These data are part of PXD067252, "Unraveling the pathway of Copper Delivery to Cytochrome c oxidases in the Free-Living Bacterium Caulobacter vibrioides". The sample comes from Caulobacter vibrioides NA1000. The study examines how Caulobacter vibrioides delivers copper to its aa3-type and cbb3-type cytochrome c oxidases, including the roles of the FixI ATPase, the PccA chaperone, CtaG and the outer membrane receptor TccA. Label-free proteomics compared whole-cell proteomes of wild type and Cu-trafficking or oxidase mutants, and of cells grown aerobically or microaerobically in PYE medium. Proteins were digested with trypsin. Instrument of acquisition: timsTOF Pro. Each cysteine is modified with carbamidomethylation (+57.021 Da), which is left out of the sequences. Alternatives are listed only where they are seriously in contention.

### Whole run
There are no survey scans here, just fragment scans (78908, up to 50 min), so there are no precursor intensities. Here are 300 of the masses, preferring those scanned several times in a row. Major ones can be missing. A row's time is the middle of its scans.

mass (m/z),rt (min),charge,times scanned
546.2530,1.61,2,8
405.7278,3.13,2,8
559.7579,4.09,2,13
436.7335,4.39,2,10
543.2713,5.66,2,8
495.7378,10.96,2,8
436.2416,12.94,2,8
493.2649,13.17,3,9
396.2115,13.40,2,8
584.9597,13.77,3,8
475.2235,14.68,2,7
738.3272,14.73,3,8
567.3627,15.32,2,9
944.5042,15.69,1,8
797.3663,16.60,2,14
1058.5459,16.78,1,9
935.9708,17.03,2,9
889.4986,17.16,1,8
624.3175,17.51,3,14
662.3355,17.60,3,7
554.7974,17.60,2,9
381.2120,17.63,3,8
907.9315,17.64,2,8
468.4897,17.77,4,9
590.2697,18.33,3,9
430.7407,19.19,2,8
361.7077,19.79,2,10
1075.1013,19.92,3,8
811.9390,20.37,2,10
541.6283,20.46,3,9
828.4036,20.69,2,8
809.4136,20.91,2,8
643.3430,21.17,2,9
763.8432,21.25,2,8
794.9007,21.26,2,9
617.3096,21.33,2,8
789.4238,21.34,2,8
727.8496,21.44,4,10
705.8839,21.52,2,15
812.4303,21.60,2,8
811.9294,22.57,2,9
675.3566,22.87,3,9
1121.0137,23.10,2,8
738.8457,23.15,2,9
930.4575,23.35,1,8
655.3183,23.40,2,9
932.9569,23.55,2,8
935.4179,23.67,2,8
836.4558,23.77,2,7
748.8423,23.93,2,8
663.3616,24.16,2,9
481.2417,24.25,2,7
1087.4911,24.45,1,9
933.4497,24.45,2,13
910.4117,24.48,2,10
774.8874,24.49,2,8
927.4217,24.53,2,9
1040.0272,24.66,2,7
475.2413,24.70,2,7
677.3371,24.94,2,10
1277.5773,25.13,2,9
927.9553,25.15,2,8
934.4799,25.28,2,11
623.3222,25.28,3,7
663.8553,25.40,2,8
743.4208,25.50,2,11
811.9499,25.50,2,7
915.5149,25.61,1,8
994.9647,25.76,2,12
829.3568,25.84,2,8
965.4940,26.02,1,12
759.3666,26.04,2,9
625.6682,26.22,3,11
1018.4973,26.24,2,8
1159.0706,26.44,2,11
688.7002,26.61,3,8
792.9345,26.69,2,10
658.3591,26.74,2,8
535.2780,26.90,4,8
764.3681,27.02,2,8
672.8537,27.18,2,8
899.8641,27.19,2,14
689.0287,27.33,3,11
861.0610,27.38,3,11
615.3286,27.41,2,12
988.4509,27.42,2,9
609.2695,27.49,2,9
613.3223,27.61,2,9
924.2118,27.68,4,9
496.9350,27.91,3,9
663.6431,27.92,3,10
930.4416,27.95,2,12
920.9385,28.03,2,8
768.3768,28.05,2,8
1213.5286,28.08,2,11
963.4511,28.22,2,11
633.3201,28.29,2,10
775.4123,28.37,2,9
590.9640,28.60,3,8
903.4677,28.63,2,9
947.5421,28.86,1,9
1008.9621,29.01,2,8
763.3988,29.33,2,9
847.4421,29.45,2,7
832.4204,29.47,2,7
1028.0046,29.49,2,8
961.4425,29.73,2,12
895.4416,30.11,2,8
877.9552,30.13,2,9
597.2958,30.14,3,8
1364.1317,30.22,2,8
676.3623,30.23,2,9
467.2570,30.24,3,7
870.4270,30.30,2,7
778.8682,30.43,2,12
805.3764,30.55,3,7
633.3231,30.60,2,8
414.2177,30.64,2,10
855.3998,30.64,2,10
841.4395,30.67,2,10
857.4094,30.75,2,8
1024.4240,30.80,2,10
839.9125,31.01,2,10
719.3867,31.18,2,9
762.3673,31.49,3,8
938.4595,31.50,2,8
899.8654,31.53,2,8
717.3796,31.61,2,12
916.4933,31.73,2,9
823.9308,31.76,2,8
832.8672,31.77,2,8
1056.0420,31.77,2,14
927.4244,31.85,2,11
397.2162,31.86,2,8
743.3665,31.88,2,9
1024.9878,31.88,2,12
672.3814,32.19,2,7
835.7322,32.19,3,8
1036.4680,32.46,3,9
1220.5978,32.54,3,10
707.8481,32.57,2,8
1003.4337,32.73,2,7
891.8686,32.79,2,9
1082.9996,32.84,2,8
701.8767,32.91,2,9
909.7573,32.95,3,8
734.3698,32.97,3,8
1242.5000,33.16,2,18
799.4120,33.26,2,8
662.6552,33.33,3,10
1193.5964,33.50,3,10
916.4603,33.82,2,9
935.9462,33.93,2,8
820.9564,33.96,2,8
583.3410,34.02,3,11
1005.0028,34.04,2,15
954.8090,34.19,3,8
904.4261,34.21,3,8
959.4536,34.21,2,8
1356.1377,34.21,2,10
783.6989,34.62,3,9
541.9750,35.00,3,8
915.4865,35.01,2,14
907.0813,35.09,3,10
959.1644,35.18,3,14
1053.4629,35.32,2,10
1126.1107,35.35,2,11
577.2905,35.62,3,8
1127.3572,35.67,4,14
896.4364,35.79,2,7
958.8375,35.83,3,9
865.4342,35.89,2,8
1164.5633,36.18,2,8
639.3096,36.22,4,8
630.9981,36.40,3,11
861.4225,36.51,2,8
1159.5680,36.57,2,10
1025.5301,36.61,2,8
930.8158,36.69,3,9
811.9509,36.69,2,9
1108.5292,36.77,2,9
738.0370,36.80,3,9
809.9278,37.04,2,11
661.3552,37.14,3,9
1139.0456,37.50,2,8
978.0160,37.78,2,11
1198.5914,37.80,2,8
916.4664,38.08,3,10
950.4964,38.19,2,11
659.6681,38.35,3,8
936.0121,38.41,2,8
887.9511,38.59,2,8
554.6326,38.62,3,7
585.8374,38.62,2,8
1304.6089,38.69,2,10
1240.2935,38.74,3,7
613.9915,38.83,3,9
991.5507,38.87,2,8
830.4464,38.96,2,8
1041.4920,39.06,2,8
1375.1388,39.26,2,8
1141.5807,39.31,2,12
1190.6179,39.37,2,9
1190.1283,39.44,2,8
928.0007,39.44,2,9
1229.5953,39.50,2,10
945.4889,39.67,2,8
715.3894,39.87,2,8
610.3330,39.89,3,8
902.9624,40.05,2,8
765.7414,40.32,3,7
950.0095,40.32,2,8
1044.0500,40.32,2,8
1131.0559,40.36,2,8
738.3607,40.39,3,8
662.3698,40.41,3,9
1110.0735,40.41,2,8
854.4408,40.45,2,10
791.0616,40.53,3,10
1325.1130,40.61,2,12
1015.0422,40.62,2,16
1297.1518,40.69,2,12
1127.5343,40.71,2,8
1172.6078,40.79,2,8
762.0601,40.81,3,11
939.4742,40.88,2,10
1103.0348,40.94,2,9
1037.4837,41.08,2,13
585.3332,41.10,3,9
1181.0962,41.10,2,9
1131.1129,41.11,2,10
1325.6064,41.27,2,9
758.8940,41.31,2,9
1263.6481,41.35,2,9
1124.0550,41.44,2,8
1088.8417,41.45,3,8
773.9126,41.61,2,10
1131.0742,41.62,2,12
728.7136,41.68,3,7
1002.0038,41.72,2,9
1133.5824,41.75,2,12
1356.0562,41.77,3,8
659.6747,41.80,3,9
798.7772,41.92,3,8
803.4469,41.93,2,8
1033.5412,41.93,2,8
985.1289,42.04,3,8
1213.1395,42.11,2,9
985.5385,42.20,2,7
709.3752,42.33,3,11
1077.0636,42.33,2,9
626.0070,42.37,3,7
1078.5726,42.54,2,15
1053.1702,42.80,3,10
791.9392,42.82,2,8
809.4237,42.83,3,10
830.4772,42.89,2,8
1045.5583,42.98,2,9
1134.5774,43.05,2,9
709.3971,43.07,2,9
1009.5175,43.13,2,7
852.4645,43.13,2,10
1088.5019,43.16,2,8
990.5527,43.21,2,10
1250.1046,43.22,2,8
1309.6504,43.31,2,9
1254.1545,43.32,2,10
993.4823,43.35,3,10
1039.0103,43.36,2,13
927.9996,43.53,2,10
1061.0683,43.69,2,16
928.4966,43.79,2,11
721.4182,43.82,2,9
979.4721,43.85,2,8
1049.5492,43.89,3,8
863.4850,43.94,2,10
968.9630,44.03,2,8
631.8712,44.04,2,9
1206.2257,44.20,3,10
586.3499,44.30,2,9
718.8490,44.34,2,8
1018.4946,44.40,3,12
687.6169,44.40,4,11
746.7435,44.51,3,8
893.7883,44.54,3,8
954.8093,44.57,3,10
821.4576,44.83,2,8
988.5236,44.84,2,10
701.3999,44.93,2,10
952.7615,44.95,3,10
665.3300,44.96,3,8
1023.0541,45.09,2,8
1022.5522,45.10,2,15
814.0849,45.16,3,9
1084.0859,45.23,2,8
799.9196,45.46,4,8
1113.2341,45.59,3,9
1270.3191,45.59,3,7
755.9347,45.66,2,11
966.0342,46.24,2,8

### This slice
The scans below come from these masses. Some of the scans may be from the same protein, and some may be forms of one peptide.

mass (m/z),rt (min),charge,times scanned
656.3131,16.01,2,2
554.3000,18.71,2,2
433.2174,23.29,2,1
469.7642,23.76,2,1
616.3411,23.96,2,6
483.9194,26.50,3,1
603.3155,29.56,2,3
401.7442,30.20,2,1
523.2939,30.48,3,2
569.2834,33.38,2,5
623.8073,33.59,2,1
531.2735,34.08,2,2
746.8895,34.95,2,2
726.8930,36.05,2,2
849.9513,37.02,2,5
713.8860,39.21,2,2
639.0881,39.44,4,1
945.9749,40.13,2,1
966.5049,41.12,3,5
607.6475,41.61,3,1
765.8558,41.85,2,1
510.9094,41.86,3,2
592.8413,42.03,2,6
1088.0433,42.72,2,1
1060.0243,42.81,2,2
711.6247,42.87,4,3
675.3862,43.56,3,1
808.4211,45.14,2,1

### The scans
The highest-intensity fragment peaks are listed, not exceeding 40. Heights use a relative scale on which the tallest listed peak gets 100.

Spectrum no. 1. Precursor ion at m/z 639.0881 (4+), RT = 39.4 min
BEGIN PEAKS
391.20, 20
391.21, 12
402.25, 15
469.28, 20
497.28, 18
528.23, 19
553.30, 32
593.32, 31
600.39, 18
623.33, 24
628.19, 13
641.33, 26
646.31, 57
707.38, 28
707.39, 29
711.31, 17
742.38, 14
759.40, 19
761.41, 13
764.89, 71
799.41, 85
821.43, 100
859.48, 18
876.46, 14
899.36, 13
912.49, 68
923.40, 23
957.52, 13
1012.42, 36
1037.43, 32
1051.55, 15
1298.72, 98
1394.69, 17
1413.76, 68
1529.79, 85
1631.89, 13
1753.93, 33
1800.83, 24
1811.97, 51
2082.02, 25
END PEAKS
Ranked matches:
1. RPGSVGSTGLIDDLRQEGDQIIAR [probable, 90%]
From: Uncharacterized protein (CCNA_03773, A0A0H3CFW6)
Matched peaks: 391.20 (b9-H2O(2+)), 497.28 (b5), 593.32 (y10(2+)), 600.39 (y5), 623.33 (b7-H2O), 641.33 (b7), 707.38 (y12(2+)), 742.38 (b8), 764.89 (y13(2+)), 799.41 (b9), 821.43 (y14(2+)), 912.49 (b10), 1298.72 (y11), 1413.76 (y12), 1811.97 (y16), 2082.02 (b20)

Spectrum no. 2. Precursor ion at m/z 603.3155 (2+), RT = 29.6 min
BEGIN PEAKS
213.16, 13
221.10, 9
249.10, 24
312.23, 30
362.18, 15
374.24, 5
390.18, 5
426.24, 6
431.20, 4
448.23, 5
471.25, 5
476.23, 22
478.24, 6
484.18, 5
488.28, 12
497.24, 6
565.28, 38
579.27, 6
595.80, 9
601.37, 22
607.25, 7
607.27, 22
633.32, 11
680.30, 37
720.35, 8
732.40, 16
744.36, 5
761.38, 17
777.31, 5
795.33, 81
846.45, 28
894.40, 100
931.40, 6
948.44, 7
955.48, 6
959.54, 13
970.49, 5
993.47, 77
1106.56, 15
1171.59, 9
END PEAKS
Ranked matches:
1. VLVVDDSATMR [confident, 99%]
From: Protein-glutamate methylesterase/protein-glutamine glutaminase 1 (cheB1, O87717)
Matched peaks: 213.16 (b2), 312.23 (b3), 390.18 (y3-NH3), 478.24 (y4), 497.24 (y9(2+)), 565.28 (y5), 680.30 (y6), 777.31 (y7-H2O), 795.33 (y7), 894.40 (y8), 993.47 (y9), 1106.56 (y10)

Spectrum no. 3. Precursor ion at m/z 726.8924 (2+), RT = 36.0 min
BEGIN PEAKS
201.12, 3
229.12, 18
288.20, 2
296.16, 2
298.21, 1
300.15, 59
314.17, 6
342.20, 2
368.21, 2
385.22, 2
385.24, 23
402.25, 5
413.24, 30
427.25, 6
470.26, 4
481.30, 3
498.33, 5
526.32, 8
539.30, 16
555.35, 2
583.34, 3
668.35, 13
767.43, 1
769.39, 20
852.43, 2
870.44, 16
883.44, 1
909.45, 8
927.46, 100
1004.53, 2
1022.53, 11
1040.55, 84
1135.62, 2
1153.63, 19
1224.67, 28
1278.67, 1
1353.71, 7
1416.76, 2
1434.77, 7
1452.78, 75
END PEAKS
Ranked matches: unknown

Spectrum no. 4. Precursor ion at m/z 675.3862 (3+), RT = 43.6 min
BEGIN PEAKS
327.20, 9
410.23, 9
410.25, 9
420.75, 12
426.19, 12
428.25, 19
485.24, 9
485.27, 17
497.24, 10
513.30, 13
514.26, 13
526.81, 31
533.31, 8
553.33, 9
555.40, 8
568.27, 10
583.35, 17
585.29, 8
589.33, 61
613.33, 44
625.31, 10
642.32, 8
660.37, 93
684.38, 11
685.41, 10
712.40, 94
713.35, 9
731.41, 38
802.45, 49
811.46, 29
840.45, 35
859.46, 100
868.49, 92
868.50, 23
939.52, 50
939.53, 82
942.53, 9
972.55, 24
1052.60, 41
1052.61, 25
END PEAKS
Ranked matches:
1. KQEVGAVVGALLGAAAGSNLAK [confident, 99%]
From: SH3 domain protein (CCNA_03169, A0A0H3CAX6)
Matched peaks: 327.20 (int. VGAV), 428.25 (y4-NH3), 485.27 (b4), 526.81 (b11(2+)), 583.35 (b12(2+)), 589.33 (y6), 613.33 (b6), 660.37 (y7), 712.40 (b7), 731.41 (y8), 802.45 (y9), 811.46 (b8), 859.46 (y10), 868.49 (b9), 939.53 (b10), 972.55 (y11), 1052.61 (b11)

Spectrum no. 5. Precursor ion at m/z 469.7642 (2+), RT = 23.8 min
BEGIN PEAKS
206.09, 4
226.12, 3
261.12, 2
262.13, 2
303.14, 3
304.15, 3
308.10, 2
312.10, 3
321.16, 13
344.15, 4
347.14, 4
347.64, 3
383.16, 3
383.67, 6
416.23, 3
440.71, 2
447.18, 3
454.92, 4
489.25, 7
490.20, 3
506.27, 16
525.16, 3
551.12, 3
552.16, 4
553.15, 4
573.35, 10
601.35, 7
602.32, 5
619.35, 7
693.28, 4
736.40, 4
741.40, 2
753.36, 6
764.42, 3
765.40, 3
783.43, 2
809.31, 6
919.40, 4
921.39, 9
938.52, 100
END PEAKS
Ranked matches:
1. YRLPAYR [probable, 95%]
From: Methyltransferase (CCNA_02985, A0A0H3CAG4)
Matched peaks: 303.14 (b2-NH3), 321.16 (y2-NH3), 416.23 (b3-NH3), 489.25 (y4-NH3), 506.27 (y4), 573.35 (a5), 601.35 (b5), 602.32 (y5-NH3), 619.35 (y5), 764.42 (b6), 938.52 (precursor)

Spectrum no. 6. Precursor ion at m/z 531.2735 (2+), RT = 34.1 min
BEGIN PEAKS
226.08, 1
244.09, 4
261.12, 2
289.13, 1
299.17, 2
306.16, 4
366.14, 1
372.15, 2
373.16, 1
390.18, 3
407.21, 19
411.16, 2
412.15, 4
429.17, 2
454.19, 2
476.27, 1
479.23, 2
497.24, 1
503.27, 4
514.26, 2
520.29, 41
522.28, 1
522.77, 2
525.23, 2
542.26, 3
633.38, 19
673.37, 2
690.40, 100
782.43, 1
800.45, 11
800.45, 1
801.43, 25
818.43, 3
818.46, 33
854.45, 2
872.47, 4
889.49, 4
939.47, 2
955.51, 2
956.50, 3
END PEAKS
Ranked matches:
1. DGAQGLLTMR [confident, 99%]
From: Protein-glutamate methylesterase/protein-glutamine glutaminase 1 (cheB1, O87717)
Matched peaks: 226.08 (b3-H2O), 244.09 (b3), 289.13 (y2-NH3), 299.17 (int. QGL), 306.16 (y2), 372.15 (b4), 390.18 (y3-NH3), 407.21 (y3), 411.16 (b5-H2O), 412.15 (b5-NH3), 429.17 (b5), 503.27 (y4-NH3), 514.26 (a6), 520.29 (y4), 525.23 (b6-NH3), 542.26 (b6), 633.38 (y5), 673.37 (y6-NH3), 690.40 (y6), 800.45 (y7-H2O), 801.43 (y7-NH3), 818.46 (y7), 872.47 (y8-NH3), 889.49 (y8)

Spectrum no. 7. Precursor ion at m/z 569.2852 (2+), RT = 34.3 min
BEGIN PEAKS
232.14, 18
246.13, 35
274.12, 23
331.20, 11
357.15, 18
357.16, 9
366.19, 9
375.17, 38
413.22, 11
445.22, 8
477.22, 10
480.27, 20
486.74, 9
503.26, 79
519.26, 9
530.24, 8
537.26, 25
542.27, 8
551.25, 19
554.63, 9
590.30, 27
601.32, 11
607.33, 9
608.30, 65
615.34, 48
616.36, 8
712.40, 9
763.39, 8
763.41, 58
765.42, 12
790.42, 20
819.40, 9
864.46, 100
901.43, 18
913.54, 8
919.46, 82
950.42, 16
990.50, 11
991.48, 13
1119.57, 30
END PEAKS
Ranked matches:
1. CLTFIAAEGR [probable, 90%]
From: Esterase lipase family protein (CCNA_03555, A0A0H3CDN8)
Matched peaks: 232.14 (y2), 246.13 (a2), 274.12 (b2), 357.16 (b3-H2O), 375.17 (b3), 480.27 (y9-H2O(2+)), 503.26 (y5), 763.41 (y7), 864.46 (y8)

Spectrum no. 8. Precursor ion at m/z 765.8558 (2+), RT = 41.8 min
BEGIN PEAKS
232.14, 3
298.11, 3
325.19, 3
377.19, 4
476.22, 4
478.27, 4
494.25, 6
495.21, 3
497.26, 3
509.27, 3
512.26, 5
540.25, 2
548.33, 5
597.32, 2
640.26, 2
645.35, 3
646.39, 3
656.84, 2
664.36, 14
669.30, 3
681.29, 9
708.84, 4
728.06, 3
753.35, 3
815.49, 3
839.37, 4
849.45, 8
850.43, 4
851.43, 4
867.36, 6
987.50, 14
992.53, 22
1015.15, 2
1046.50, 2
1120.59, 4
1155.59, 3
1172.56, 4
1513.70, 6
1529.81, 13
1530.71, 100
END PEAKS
Ranked matches:
1. DLEADHWWFVGR [probable, 90%]
From: Methyltransferase (CCNA_02985, A0A0H3CAG4)
Matched peaks: 232.14 (y2), 478.27 (y4), 494.25 (y7(2+)), 664.36 (y5), 681.29 (b6), 839.37 (a7), 850.43 (y6), 867.36 (b7), 987.50 (y7), 1530.71 (precursor)

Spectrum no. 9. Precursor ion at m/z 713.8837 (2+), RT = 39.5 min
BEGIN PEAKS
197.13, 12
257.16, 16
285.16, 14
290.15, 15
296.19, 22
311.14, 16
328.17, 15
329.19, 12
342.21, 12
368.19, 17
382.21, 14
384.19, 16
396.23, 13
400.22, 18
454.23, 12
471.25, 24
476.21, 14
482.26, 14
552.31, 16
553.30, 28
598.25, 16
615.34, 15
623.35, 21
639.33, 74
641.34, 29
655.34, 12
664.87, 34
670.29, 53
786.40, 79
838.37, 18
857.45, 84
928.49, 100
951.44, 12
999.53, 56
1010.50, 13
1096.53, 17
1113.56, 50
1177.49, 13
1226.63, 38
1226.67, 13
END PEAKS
Ranked matches:
1. VTLNAAAFYTDIK [confident, 99%]
From: TonB-dependent receptor (CCNA_03574, A0A0H3CDQ6)
Matched peaks: 296.19 (b3-H2O), 400.22 (int. TLNA), 482.26 (b5-NH3), 552.31 (b6-H2O), 553.30 (b6-NH3), 623.35 (b7-H2O), 639.33 (y5), 655.34 (y12-H2O(2+)), 786.40 (y6), 857.45 (y7), 928.49 (y8), 999.53 (y9), 1096.53 (y10-NH3), 1113.56 (y10), 1226.63 (y11)

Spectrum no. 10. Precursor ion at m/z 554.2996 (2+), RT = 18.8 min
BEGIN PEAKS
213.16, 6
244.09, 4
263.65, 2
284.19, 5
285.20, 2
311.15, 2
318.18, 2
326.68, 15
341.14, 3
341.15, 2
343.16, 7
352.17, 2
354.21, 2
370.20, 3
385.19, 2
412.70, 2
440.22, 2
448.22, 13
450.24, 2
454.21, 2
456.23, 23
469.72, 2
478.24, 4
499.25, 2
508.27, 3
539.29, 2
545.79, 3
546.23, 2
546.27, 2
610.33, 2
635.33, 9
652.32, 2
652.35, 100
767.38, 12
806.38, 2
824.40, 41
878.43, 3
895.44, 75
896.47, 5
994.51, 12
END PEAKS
Ranked matches:
1. LVAGDPVSGHR [confident, 99%]
From: Protein-glutamate methylesterase/protein-glutamine glutaminase 1 (cheB1, O87717)
Matched peaks: 213.16 (b2), 244.09 (int. AGD), 284.19 (b3), 326.68 (y6(2+)), 343.16 (int. VAGD), 352.17 (y3-NH3), 412.70 (y8(2+)), 448.22 (y9(2+)), 456.23 (y4), 478.24 (int. PVSGH), 545.79 (precursor-NH3(2+)), 635.33 (y6-NH3), 652.35 (y6), 767.38 (y7), 806.38 (y8-H2O), 824.40 (y8), 895.44 (y9), 994.51 (y10)

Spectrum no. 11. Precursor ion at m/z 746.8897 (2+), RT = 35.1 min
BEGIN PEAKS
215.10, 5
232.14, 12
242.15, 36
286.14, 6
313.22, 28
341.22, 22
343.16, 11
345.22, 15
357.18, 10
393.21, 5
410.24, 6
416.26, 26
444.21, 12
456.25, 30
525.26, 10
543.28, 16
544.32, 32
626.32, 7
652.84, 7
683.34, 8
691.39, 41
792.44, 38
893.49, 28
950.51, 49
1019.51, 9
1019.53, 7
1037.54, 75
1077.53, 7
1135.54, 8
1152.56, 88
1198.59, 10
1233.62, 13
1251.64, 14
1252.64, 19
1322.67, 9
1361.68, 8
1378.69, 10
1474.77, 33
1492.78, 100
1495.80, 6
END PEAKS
Ranked matches:
1. LGAVDSGTTFQALGR [confident, 99%]
From: SH3 domain protein (CCNA_03169, A0A0H3CAX6)
Matched peaks: 215.10 (int. VD), 232.14 (y2), 242.15 (b3), 286.14 (int. AVD), 313.22 (a4), 341.22 (b4), 343.16 (int. GAVD), 345.22 (y3), 416.26 (y4), 456.25 (b5), 525.26 (b6-H2O), 543.28 (b6), 544.32 (y5), 626.32 (y12(2+)), 652.84 (y13-H2O(2+)), 683.34 (b8-H2O), 691.39 (y6), 792.44 (y7), 893.49 (y8), 950.51 (y9), 1019.53 (y10-H2O), 1037.54 (y10), 1077.53 (b11), 1135.54 (y11-NH3), 1152.56 (y11), 1233.62 (y12-H2O), 1251.64 (y12), 1252.64 (y12 iso1), 1322.67 (y13), 1361.68 (y14-H2O), 1492.78 (precursor)

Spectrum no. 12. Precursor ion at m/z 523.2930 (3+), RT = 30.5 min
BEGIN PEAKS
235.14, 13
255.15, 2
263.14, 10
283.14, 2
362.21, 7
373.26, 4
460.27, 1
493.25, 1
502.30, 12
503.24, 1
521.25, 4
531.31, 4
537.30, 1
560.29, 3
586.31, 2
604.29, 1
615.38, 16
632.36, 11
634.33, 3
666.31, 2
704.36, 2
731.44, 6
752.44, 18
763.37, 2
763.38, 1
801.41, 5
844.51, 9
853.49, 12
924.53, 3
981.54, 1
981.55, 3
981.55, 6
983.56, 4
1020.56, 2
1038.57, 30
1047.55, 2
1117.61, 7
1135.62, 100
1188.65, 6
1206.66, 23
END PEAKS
Ranked matches:
1. VYVAPGGATHLEVVR [confident, 99%]
From: Protein-glutamate methylesterase/protein-glutamine glutaminase 1 (cheB1, O87717)
Matched peaks: 235.14 (a2), 263.14 (b2), 283.14 (int. APGG), 362.21 (b3), 373.26 (y3), 502.30 (y4), 521.25 (int. PGGATH), 615.38 (y5), 752.44 (y6), 853.49 (y7), 924.53 (y8), 981.55 (y9), 1020.56 (y10-H2O), 1038.57 (y10), 1117.61 (y11-H2O), 1135.62 (y11), 1188.65 (y12-H2O), 1206.66 (y12)
Likely interfering peptide: AELVTAIAEK, 2+, precursor 522.80. Ions: 460.27 (y4), 531.31 (y5), 632.36 (y6), 844.51 (y8)

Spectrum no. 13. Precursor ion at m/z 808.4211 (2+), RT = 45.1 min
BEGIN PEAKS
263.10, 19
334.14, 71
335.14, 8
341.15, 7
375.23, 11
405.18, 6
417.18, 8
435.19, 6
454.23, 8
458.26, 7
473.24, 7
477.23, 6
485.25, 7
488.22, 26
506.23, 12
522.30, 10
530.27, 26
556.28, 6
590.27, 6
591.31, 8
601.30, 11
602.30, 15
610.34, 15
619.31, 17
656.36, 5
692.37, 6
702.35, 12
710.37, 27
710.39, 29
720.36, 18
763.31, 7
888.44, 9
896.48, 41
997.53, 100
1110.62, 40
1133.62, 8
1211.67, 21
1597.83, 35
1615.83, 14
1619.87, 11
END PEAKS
Ranked matches:
1. FDAATLTSVTSFISR [confident, 99%]
From: TonB-dependent receptor (CCNA_03574, A0A0H3CDQ6)
Matched peaks: 263.10 (b2), 334.14 (b3), 375.23 (y3), 405.18 (b4), 488.22 (b5-H2O), 506.23 (b5), 522.30 (y4), 591.31 (a6), 601.30 (b6-H2O), 619.31 (b6), 692.37 (y6-H2O), 702.35 (b7-H2O), 710.39 (y6), 720.36 (b7), 888.44 (b9-H2O), 896.48 (y8), 997.53 (y9), 1110.62 (y10), 1211.67 (y11), 1615.83 (precursor)

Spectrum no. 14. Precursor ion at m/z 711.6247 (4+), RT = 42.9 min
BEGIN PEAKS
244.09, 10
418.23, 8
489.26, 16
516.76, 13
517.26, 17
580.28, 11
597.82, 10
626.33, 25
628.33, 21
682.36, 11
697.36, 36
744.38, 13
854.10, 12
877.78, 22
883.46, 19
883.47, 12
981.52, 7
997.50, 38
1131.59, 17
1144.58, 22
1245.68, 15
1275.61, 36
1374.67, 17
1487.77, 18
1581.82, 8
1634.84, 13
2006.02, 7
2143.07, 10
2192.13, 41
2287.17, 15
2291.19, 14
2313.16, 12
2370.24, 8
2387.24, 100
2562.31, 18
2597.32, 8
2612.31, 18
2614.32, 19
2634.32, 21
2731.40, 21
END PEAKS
Ranked matches:
1. LVAGDPVSGHRPSVDVLFNSVAHAVGDK [probable, 90%]
From: Protein-glutamate methylesterase/protein-glutamine glutaminase 1 (cheB1, O87717)
Matched peaks: 418.23 (y4), 489.26 (y5), 626.33 (y6), 628.33 (b13-H2O(2+)), 697.36 (y7), 744.38 (b15(2+)), 854.10 (y25(3+)), 877.78 (y26(3+)), 883.47 (y9), 997.50 (y10), 1144.58 (y11), 1487.77 (b15), 2192.13 (y21), 2291.19 (y22), 2370.24 (y23-H2O), 2614.32 (y26-NH3)

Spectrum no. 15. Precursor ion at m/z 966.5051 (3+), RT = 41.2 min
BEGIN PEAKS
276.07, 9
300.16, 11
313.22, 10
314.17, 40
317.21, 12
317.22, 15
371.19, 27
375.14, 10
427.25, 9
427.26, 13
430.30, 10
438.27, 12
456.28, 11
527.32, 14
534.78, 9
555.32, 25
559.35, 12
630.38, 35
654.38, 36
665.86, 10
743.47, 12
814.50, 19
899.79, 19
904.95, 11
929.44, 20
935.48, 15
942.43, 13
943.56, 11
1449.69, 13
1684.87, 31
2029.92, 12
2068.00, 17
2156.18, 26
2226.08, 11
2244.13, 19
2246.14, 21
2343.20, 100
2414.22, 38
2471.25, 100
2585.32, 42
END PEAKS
Ranked matches:
1. ALELGAVDCVGKPADATGTQEALAEIVAK [confident, 99%]
From: Protein-glutamate methylesterase/protein-glutamine glutaminase 1 (cheB1, O87717)
Matched peaks: 300.16 (int. ELG), 314.17 (b3), 317.22 (y3), 427.26 (b4), 430.30 (y4), 527.32 (a6), 555.32 (b6), 559.35 (y5), 630.38 (y6), 654.38 (b7), 665.86 (y13(2+)), 743.47 (y7), 814.50 (y8), 904.95 (b19-H2O(2+)), 929.44 (b9), 935.48 (y19(2+)), 943.56 (y9), 1684.87 (y17), 2226.08 (y22-H2O), 2244.13 (y22), 2343.20 (y23), 2414.22 (y24), 2471.25 (y25)

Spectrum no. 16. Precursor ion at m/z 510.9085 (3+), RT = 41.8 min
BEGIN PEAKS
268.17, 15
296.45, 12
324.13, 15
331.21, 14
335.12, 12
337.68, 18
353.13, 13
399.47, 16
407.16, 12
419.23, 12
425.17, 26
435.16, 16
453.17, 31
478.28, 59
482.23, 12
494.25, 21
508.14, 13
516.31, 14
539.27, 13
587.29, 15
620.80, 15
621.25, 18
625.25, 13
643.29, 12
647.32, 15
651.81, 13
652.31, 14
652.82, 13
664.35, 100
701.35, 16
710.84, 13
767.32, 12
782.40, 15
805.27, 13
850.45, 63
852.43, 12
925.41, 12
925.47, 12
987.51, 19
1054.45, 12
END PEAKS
Same neutral mass as scan 8, at another charge and at about the same time. Recurring here: that scan's y4, y5, y6, y7 and y7(2+).
Ranked matches:
1. DLEADHWWFVGR [confident, 99%]
From: Methyltransferase (CCNA_02985, A0A0H3CAG4)
Matched peaks: 331.21 (y3), 453.17 (int. EADH), 478.28 (y4), 494.25 (y7(2+)), 587.29 (y9(2+)), 643.29 (y10-NH3(2+)), 647.32 (y5-NH3), 651.81 (y10(2+)), 652.31 (y10(2+) iso1), 664.35 (y5), 850.45 (y6), 987.51 (y7)

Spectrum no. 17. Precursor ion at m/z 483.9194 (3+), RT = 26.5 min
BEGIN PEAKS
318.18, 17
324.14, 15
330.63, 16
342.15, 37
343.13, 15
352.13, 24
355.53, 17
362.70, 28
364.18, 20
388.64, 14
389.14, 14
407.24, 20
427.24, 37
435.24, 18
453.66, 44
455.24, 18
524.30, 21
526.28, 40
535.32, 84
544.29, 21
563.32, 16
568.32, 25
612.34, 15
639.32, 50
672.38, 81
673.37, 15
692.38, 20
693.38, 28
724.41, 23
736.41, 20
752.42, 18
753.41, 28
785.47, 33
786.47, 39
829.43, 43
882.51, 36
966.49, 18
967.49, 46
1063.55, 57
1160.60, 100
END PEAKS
Ranked matches:
1. AAFPPHHEQFLR [confident, 99%]
From: Metallophosphatase family protein (CCNA_00167, A0A0H3C3X6)
Matched peaks: 692.38 (y5), 829.43 (y6), 966.49 (y7), 1063.55 (y8), 1160.60 (y9)

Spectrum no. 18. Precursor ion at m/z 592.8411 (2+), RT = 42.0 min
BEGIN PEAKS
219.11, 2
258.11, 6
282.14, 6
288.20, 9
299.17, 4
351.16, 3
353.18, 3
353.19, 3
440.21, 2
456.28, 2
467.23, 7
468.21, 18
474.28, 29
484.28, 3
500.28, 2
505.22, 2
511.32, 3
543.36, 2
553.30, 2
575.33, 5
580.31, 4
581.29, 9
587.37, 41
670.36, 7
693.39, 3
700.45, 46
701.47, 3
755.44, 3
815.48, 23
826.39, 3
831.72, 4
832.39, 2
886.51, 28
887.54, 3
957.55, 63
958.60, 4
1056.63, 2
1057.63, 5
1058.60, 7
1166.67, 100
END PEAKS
Ranked matches:
1. QVAADLLWIR [confident, 99%]
From: Metallophosphatase family protein (CCNA_00167, A0A0H3C3X6)
Matched peaks: 258.11 (int. AAD), 282.14 (b3-NH3), 288.20 (y2), 299.17 (b3), 353.19 (b4-NH3), 467.23 (b5-H2O), 468.21 (b5-NH3), 474.28 (y3), 580.31 (b6-H2O), 581.29 (b6-NH3), 587.37 (y4), 693.39 (b7-H2O), 700.45 (y5), 815.48 (y6), 886.51 (y7), 957.55 (y8), 1056.63 (y9)

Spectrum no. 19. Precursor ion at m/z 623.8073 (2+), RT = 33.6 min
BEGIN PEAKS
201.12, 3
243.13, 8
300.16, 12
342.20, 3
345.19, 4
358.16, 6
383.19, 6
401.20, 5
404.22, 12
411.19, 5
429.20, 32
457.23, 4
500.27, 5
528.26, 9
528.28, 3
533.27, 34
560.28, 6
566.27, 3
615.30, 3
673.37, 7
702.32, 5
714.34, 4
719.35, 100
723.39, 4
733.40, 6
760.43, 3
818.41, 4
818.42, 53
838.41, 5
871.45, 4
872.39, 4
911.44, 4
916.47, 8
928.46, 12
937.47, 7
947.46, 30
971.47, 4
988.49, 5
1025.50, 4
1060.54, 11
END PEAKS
Ranked matches:
1. ADLEVWEQTR [confident, 99%]
From: Metallophosphatase family protein (CCNA_00167, A0A0H3C3X6)
Matched peaks: 243.13 (int. LE), 300.16 (b3), 342.20 (int. LEV), 358.16 (int. DLE), 401.20 (y6-NH3(2+)), 404.22 (y3), 411.19 (b4-H2O), 429.20 (b4), 457.23 (int. DLEV), 500.27 (a5), 528.26 (b5), 528.28 (int. LEVW), 533.27 (y4), 702.32 (y5-NH3), 714.34 (b6), 719.35 (y5), 818.42 (y6), 947.46 (y7), 1060.54 (y8)

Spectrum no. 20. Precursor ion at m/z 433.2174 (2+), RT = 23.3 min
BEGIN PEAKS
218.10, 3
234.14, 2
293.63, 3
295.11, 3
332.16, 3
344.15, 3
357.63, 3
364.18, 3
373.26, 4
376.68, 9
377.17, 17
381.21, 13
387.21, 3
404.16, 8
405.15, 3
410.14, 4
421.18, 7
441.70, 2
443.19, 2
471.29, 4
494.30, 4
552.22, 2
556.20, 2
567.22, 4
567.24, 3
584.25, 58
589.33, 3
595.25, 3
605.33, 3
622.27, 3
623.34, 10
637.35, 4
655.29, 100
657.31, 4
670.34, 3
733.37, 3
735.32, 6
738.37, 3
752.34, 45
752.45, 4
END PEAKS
Ranked matches:
1. IPAYMDR [confident, 99%]
From: Metal-dependent hydrolase (CCNA_01897, A0A0H3C7N9)
Matched peaks: 295.11 (int. YM), 332.16 (int. PAY), 376.68 (y6(2+)), 404.16 (y3-NH3), 410.14 (int. YMD), 421.18 (y3), 567.22 (y4-NH3), 584.25 (y4), 655.29 (y5), 735.32 (y6-NH3), 752.34 (y6)

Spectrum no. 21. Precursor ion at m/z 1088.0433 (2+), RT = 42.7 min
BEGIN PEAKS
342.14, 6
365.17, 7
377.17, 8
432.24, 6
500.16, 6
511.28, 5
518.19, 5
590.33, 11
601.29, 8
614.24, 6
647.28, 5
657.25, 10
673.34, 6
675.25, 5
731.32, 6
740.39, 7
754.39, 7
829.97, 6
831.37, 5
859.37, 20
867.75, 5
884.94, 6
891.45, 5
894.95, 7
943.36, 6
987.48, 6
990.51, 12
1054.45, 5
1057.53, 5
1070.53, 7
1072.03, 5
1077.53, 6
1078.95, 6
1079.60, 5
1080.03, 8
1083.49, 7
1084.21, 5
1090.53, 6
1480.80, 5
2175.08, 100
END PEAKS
Ranked matches:
1. NDQ(+0.98)GTGTAIGAVVGAGAGSLIGCK [possible, 40%]
2. N(+0.98)DQGTGTAIGAVVGAGAGSLIGCK [unlikely, 15%]
Too few site-determining ions to place the modification firmly.
From: SH3 domain protein (CCNA_03169, A0A0H3CAX6), if the peptide is right
Matched peaks for the leading candidate: 500.16 (b5-NH3), 590.33 (y5), 657.25 (b7-H2O), 675.25 (b7), 859.37 (b9), 990.51 (y11), 2175.08 (precursor)

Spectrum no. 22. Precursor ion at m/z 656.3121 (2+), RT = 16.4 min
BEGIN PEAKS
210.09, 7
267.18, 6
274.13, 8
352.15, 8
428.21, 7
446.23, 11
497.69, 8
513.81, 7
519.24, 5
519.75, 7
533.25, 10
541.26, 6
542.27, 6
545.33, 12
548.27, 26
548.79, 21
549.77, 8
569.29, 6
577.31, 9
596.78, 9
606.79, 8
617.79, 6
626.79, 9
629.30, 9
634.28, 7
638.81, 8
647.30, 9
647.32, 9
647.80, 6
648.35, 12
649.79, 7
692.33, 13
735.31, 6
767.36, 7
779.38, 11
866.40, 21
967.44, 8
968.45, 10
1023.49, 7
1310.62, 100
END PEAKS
Ranked matches:
1. TDKTSSDGFTPR [confident, 99%]
From: TonB-dependent receptor (CCNA_03574, A0A0H3CDQ6)
Matched peaks: 428.21 (b4-H2O), 446.23 (b4), 533.25 (b5), 548.27 (y10(2+)), 577.31 (y5), 596.78 (y11-H2O(2+)), 647.30 (precursor-H2O(2+)), 647.80 (precursor-NH3(2+)), 692.33 (y6), 735.31 (b7), 779.38 (y7), 866.40 (y8), 967.44 (y9)

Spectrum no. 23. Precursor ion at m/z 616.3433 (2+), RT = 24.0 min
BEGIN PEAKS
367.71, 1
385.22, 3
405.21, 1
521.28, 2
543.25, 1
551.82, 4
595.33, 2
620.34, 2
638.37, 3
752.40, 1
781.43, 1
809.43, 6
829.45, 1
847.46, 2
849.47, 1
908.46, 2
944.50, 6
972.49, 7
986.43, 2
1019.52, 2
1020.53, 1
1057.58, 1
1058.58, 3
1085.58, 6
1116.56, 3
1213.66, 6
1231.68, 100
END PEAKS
Ranked matches:
1. EVRPGVNGYLK [confident, 99%]
From: TonB-dependent receptor (CCNA_03574, A0A0H3CDQ6)
Matched peaks: 385.22 (b3), 405.21 (b8(2+)), 521.28 (b5-H2O), 551.82 (y10(2+)), 620.34 (b6-H2O), 638.37 (b6), 752.40 (b7), 781.43 (a8), 809.43 (b8), 847.46 (y8), 944.50 (a9), 972.49 (b9), 1057.58 (a10), 1085.58 (b10), 1231.68 (precursor)

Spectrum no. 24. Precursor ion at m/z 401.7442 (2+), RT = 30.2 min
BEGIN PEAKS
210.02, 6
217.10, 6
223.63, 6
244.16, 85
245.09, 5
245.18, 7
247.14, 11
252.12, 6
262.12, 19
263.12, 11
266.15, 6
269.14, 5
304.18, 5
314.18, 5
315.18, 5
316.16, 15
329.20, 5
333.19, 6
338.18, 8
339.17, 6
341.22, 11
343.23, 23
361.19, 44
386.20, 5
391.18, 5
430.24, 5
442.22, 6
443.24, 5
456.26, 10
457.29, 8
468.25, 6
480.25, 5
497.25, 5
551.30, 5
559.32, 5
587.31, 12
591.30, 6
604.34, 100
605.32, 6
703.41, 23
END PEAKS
Ranked matches:
1. VVFNVPK [confident, 98%]
From: TonB-dependent receptor (CCNA_03574, A0A0H3CDQ6)
Matched peaks: 244.16 (y2), 247.14 (int. VF), 343.23 (y3), 361.19 (int. VFN), 559.32 (b5), 587.31 (y5-NH3), 604.34 (y5), 703.41 (y6)

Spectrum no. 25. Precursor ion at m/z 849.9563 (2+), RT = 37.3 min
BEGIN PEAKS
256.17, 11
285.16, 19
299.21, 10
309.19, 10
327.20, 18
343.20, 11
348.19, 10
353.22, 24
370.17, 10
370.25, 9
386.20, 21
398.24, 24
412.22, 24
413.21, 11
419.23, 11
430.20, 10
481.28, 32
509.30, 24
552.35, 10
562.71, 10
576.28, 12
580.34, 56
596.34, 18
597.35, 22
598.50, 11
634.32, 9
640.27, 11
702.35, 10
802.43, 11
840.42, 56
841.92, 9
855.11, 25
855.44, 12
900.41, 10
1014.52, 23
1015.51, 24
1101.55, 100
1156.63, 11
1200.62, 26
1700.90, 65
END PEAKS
Ranked matches:
1. AALAATVSPDLITANDR [confident, 99%]
From: ABC transporter substrate-binding protein (CCNA_01909, A0A0H3C925)
Matched peaks: 299.21 (a4), 309.19 (b4-H2O), 327.20 (b4), 343.20 (int. AATV), 398.24 (b5), 481.28 (b6-H2O), 580.34 (b7-H2O), 802.43 (y7), 1014.52 (y9), 1015.51 (y9 iso1), 1101.55 (y10), 1200.62 (y11)

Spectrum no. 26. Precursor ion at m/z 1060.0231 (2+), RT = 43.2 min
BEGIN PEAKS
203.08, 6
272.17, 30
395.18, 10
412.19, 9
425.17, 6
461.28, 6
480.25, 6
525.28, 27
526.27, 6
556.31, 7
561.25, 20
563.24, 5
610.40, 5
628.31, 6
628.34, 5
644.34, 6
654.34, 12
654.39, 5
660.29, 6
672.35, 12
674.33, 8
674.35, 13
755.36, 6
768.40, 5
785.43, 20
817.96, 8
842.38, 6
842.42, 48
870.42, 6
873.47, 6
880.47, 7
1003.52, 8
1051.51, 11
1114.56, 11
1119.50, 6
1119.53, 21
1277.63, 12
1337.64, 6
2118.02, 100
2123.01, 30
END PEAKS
Ranked matches:
1. FTYIFISQGGYPAICEPR [confident, 99%]
From: Metal-dependent hydrolase (CCNA_01897, A0A0H3C7N9)
Matched peaks: 272.17 (y2), 412.19 (b3), 461.28 (int. IFIS), 525.28 (b4), 561.25 (y4), 654.34 (b5-H2O), 672.35 (b5), 674.33 (y5), 785.43 (b6), 842.42 (y7), 1051.51 (precursor-NH3(2+)), 1114.56 (b10), 1119.53 (y10), 1277.63 (b11)

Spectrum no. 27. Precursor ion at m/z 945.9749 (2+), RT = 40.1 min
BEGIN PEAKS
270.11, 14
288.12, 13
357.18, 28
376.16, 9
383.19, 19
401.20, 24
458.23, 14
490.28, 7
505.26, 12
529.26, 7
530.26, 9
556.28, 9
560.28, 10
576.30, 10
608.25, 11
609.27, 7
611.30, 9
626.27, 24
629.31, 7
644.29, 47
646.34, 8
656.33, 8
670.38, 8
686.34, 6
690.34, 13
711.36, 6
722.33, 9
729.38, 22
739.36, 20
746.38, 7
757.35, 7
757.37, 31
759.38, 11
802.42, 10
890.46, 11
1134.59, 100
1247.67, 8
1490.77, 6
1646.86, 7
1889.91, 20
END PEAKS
Ranked matches:
1. DATIQDIPFSINAQTEK [confident, 99%]
From: TonB-dependent receptor (CCNA_03574, A0A0H3CDQ6)
Matched peaks: 270.11 (b3-H2O), 288.12 (b3), 357.18 (int. IQD), 383.19 (b4-H2O), 401.20 (b4), 458.23 (int. TIQD), 505.26 (y4), 529.26 (b5), 576.30 (y5), 626.27 (b6-H2O), 644.29 (b6), 690.34 (y6), 729.38 (a7), 739.36 (b7-H2O), 757.37 (b7), 802.42 (y14(2+)), 890.46 (y8), 1134.59 (y10), 1247.67 (y11), 1490.77 (y13)

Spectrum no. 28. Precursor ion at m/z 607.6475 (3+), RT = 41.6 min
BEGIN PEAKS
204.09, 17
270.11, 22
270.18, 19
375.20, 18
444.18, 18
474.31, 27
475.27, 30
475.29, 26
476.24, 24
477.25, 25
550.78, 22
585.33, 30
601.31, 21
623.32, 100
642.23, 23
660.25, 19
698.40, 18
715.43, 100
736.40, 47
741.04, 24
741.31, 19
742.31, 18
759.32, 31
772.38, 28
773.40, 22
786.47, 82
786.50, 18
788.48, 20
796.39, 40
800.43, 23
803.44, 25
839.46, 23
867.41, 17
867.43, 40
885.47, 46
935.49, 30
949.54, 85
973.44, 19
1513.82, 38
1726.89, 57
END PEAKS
Ranked matches:
1. VTDADGAELYALQIVDK [probable, 90%]
From: Uncharacterized protein (CCNA_03773, A0A0H3CFW6)
Matched peaks: 475.27 (y8(2+)), 585.33 (y5-NH3), 698.40 (y6-NH3), 715.43 (y6), 741.31 (b8-H2O), 759.32 (b8), 786.47 (y7), 949.54 (y8)

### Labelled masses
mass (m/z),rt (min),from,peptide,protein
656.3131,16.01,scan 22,TDKTSSDGFTPR,TonB-dependent receptor (A0A0H3CDQ6)
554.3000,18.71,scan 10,LVAGDPVSGHR,cheB1
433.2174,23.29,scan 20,IPAYMDR,Metal-dependent hydrolase (A0A0H3C7N9)
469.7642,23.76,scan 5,YRLPAYR,Methyltransferase (A0A0H3CAG4)
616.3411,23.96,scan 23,EVRPGVNGYLK,TonB-dependent receptor (A0A0H3CDQ6)
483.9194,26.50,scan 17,AAFPPHHEQFLR,Metallophosphatase family protein (A0A0H3C3X6)
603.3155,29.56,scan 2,VLVVDDSATMR,cheB1
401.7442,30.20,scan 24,VVFNVPK,TonB-dependent receptor (A0A0H3CDQ6)
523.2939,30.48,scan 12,VYVAPGGATHLEVVR,cheB1
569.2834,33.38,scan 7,CLTFIAAEGR,Esterase lipase family protein (A0A0H3CDN8)
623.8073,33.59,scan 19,ADLEVWEQTR,Metallophosphatase family protein (A0A0H3C3X6)
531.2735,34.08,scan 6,DGAQGLLTMR,cheB1
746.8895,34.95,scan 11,LGAVDSGTTFQALGR,SH3 domain protein (A0A0H3CAX6)
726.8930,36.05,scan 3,unlabelled,-
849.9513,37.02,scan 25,AALAATVSPDLITANDR,ABC transporter substrate-binding protein (A0A0H3C925)
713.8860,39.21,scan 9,VTLNAAAFYTDIK,TonB-dependent receptor (A0A0H3CDQ6)
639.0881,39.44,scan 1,RPGSVGSTGLIDDLRQEGDQIIAR,Uncharacterized protein (A0A0H3CFW6)
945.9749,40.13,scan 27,DATIQDIPFSINAQTEK,TonB-dependent receptor (A0A0H3CDQ6)
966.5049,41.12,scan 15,ALELGAVDCVGKPADATGTQEALAEIVAK,cheB1
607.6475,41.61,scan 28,VTDADGAELYALQIVDK,Uncharacterized protein (A0A0H3CFW6)
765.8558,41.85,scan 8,DLEADHWWFVGR,Methyltransferase (A0A0H3CAG4)
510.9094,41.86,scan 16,DLEADHWWFVGR,Methyltransferase (A0A0H3CAG4)
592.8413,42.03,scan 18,QVAADLLWIR,Metallophosphatase family protein (A0A0H3C3X6)
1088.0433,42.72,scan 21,NDQ(+0.98)GTGTAIGAVVGAGAGSLIGCK (only a guess),"SH3 domain protein (A0A0H3CAX6), if the peptide is right"
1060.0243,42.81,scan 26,FTYIFISQGGYPAICEPR,Metal-dependent hydrolase (A0A0H3C7N9)
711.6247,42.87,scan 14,LVAGDPVSGHRPSVDVLFNSVAHAVGDK,cheB1
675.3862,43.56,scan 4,KQEVGAVVGALLGAAAGSNLAK,SH3 domain protein (A0A0H3CAX6)
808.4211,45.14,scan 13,FDAATLTSVTSFISR,TonB-dependent receptor (A0A0H3CDQ6)

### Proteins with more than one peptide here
- Scans 1 and 28: 2 peptides of Uncharacterized protein (CCNA_03773, A0A0H3CFW6). These scans cover residues 209-225 and 241-264 of its 391 residues.
- Scans 2, 6, 10, 12, 14 and 15: 6 peptides of Protein-glutamate methylesterase/protein-glutamine glutaminase 1 (cheB1, O87717). These scans cover residues 6-16, 96-124, 224-238, 246-273 and 285-294 of its 344 residues.
- Scans 4 and 11: 2 peptides of SH3 domain protein (CCNA_03169, A0A0H3CAX6). These scans cover residues 52-73 and 153-167 of its 194 residues. Scan 21 may belong here too.
- Scans 5, 8 and 16: 2 peptides of Methyltransferase (CCNA_02985, A0A0H3CAG4). These scans cover residues 11-22 and 154-160 of its 241 residues.
- Scans 9, 13, 22, 23, 24 and 27: 6 peptides of TonB-dependent receptor (CCNA_03574, A0A0H3CDQ6). These scans cover residues 55-71, 328-342, 501-512, 580-592, 607-613 and 682-692 of its 800 residues.
- Scans 17, 18 and 19: 3 peptides of Metallophosphatase family protein (CCNA_00167, A0A0H3C3X6). These scans cover residues 144-153, 158-169 and 196-205 of its 269 residues.
- Scans 20 and 26: 2 peptides of Metal-dependent hydrolase (CCNA_01897, A0A0H3C7N9). These scans cover residues 108-114 and 124-141 of its 268 residues.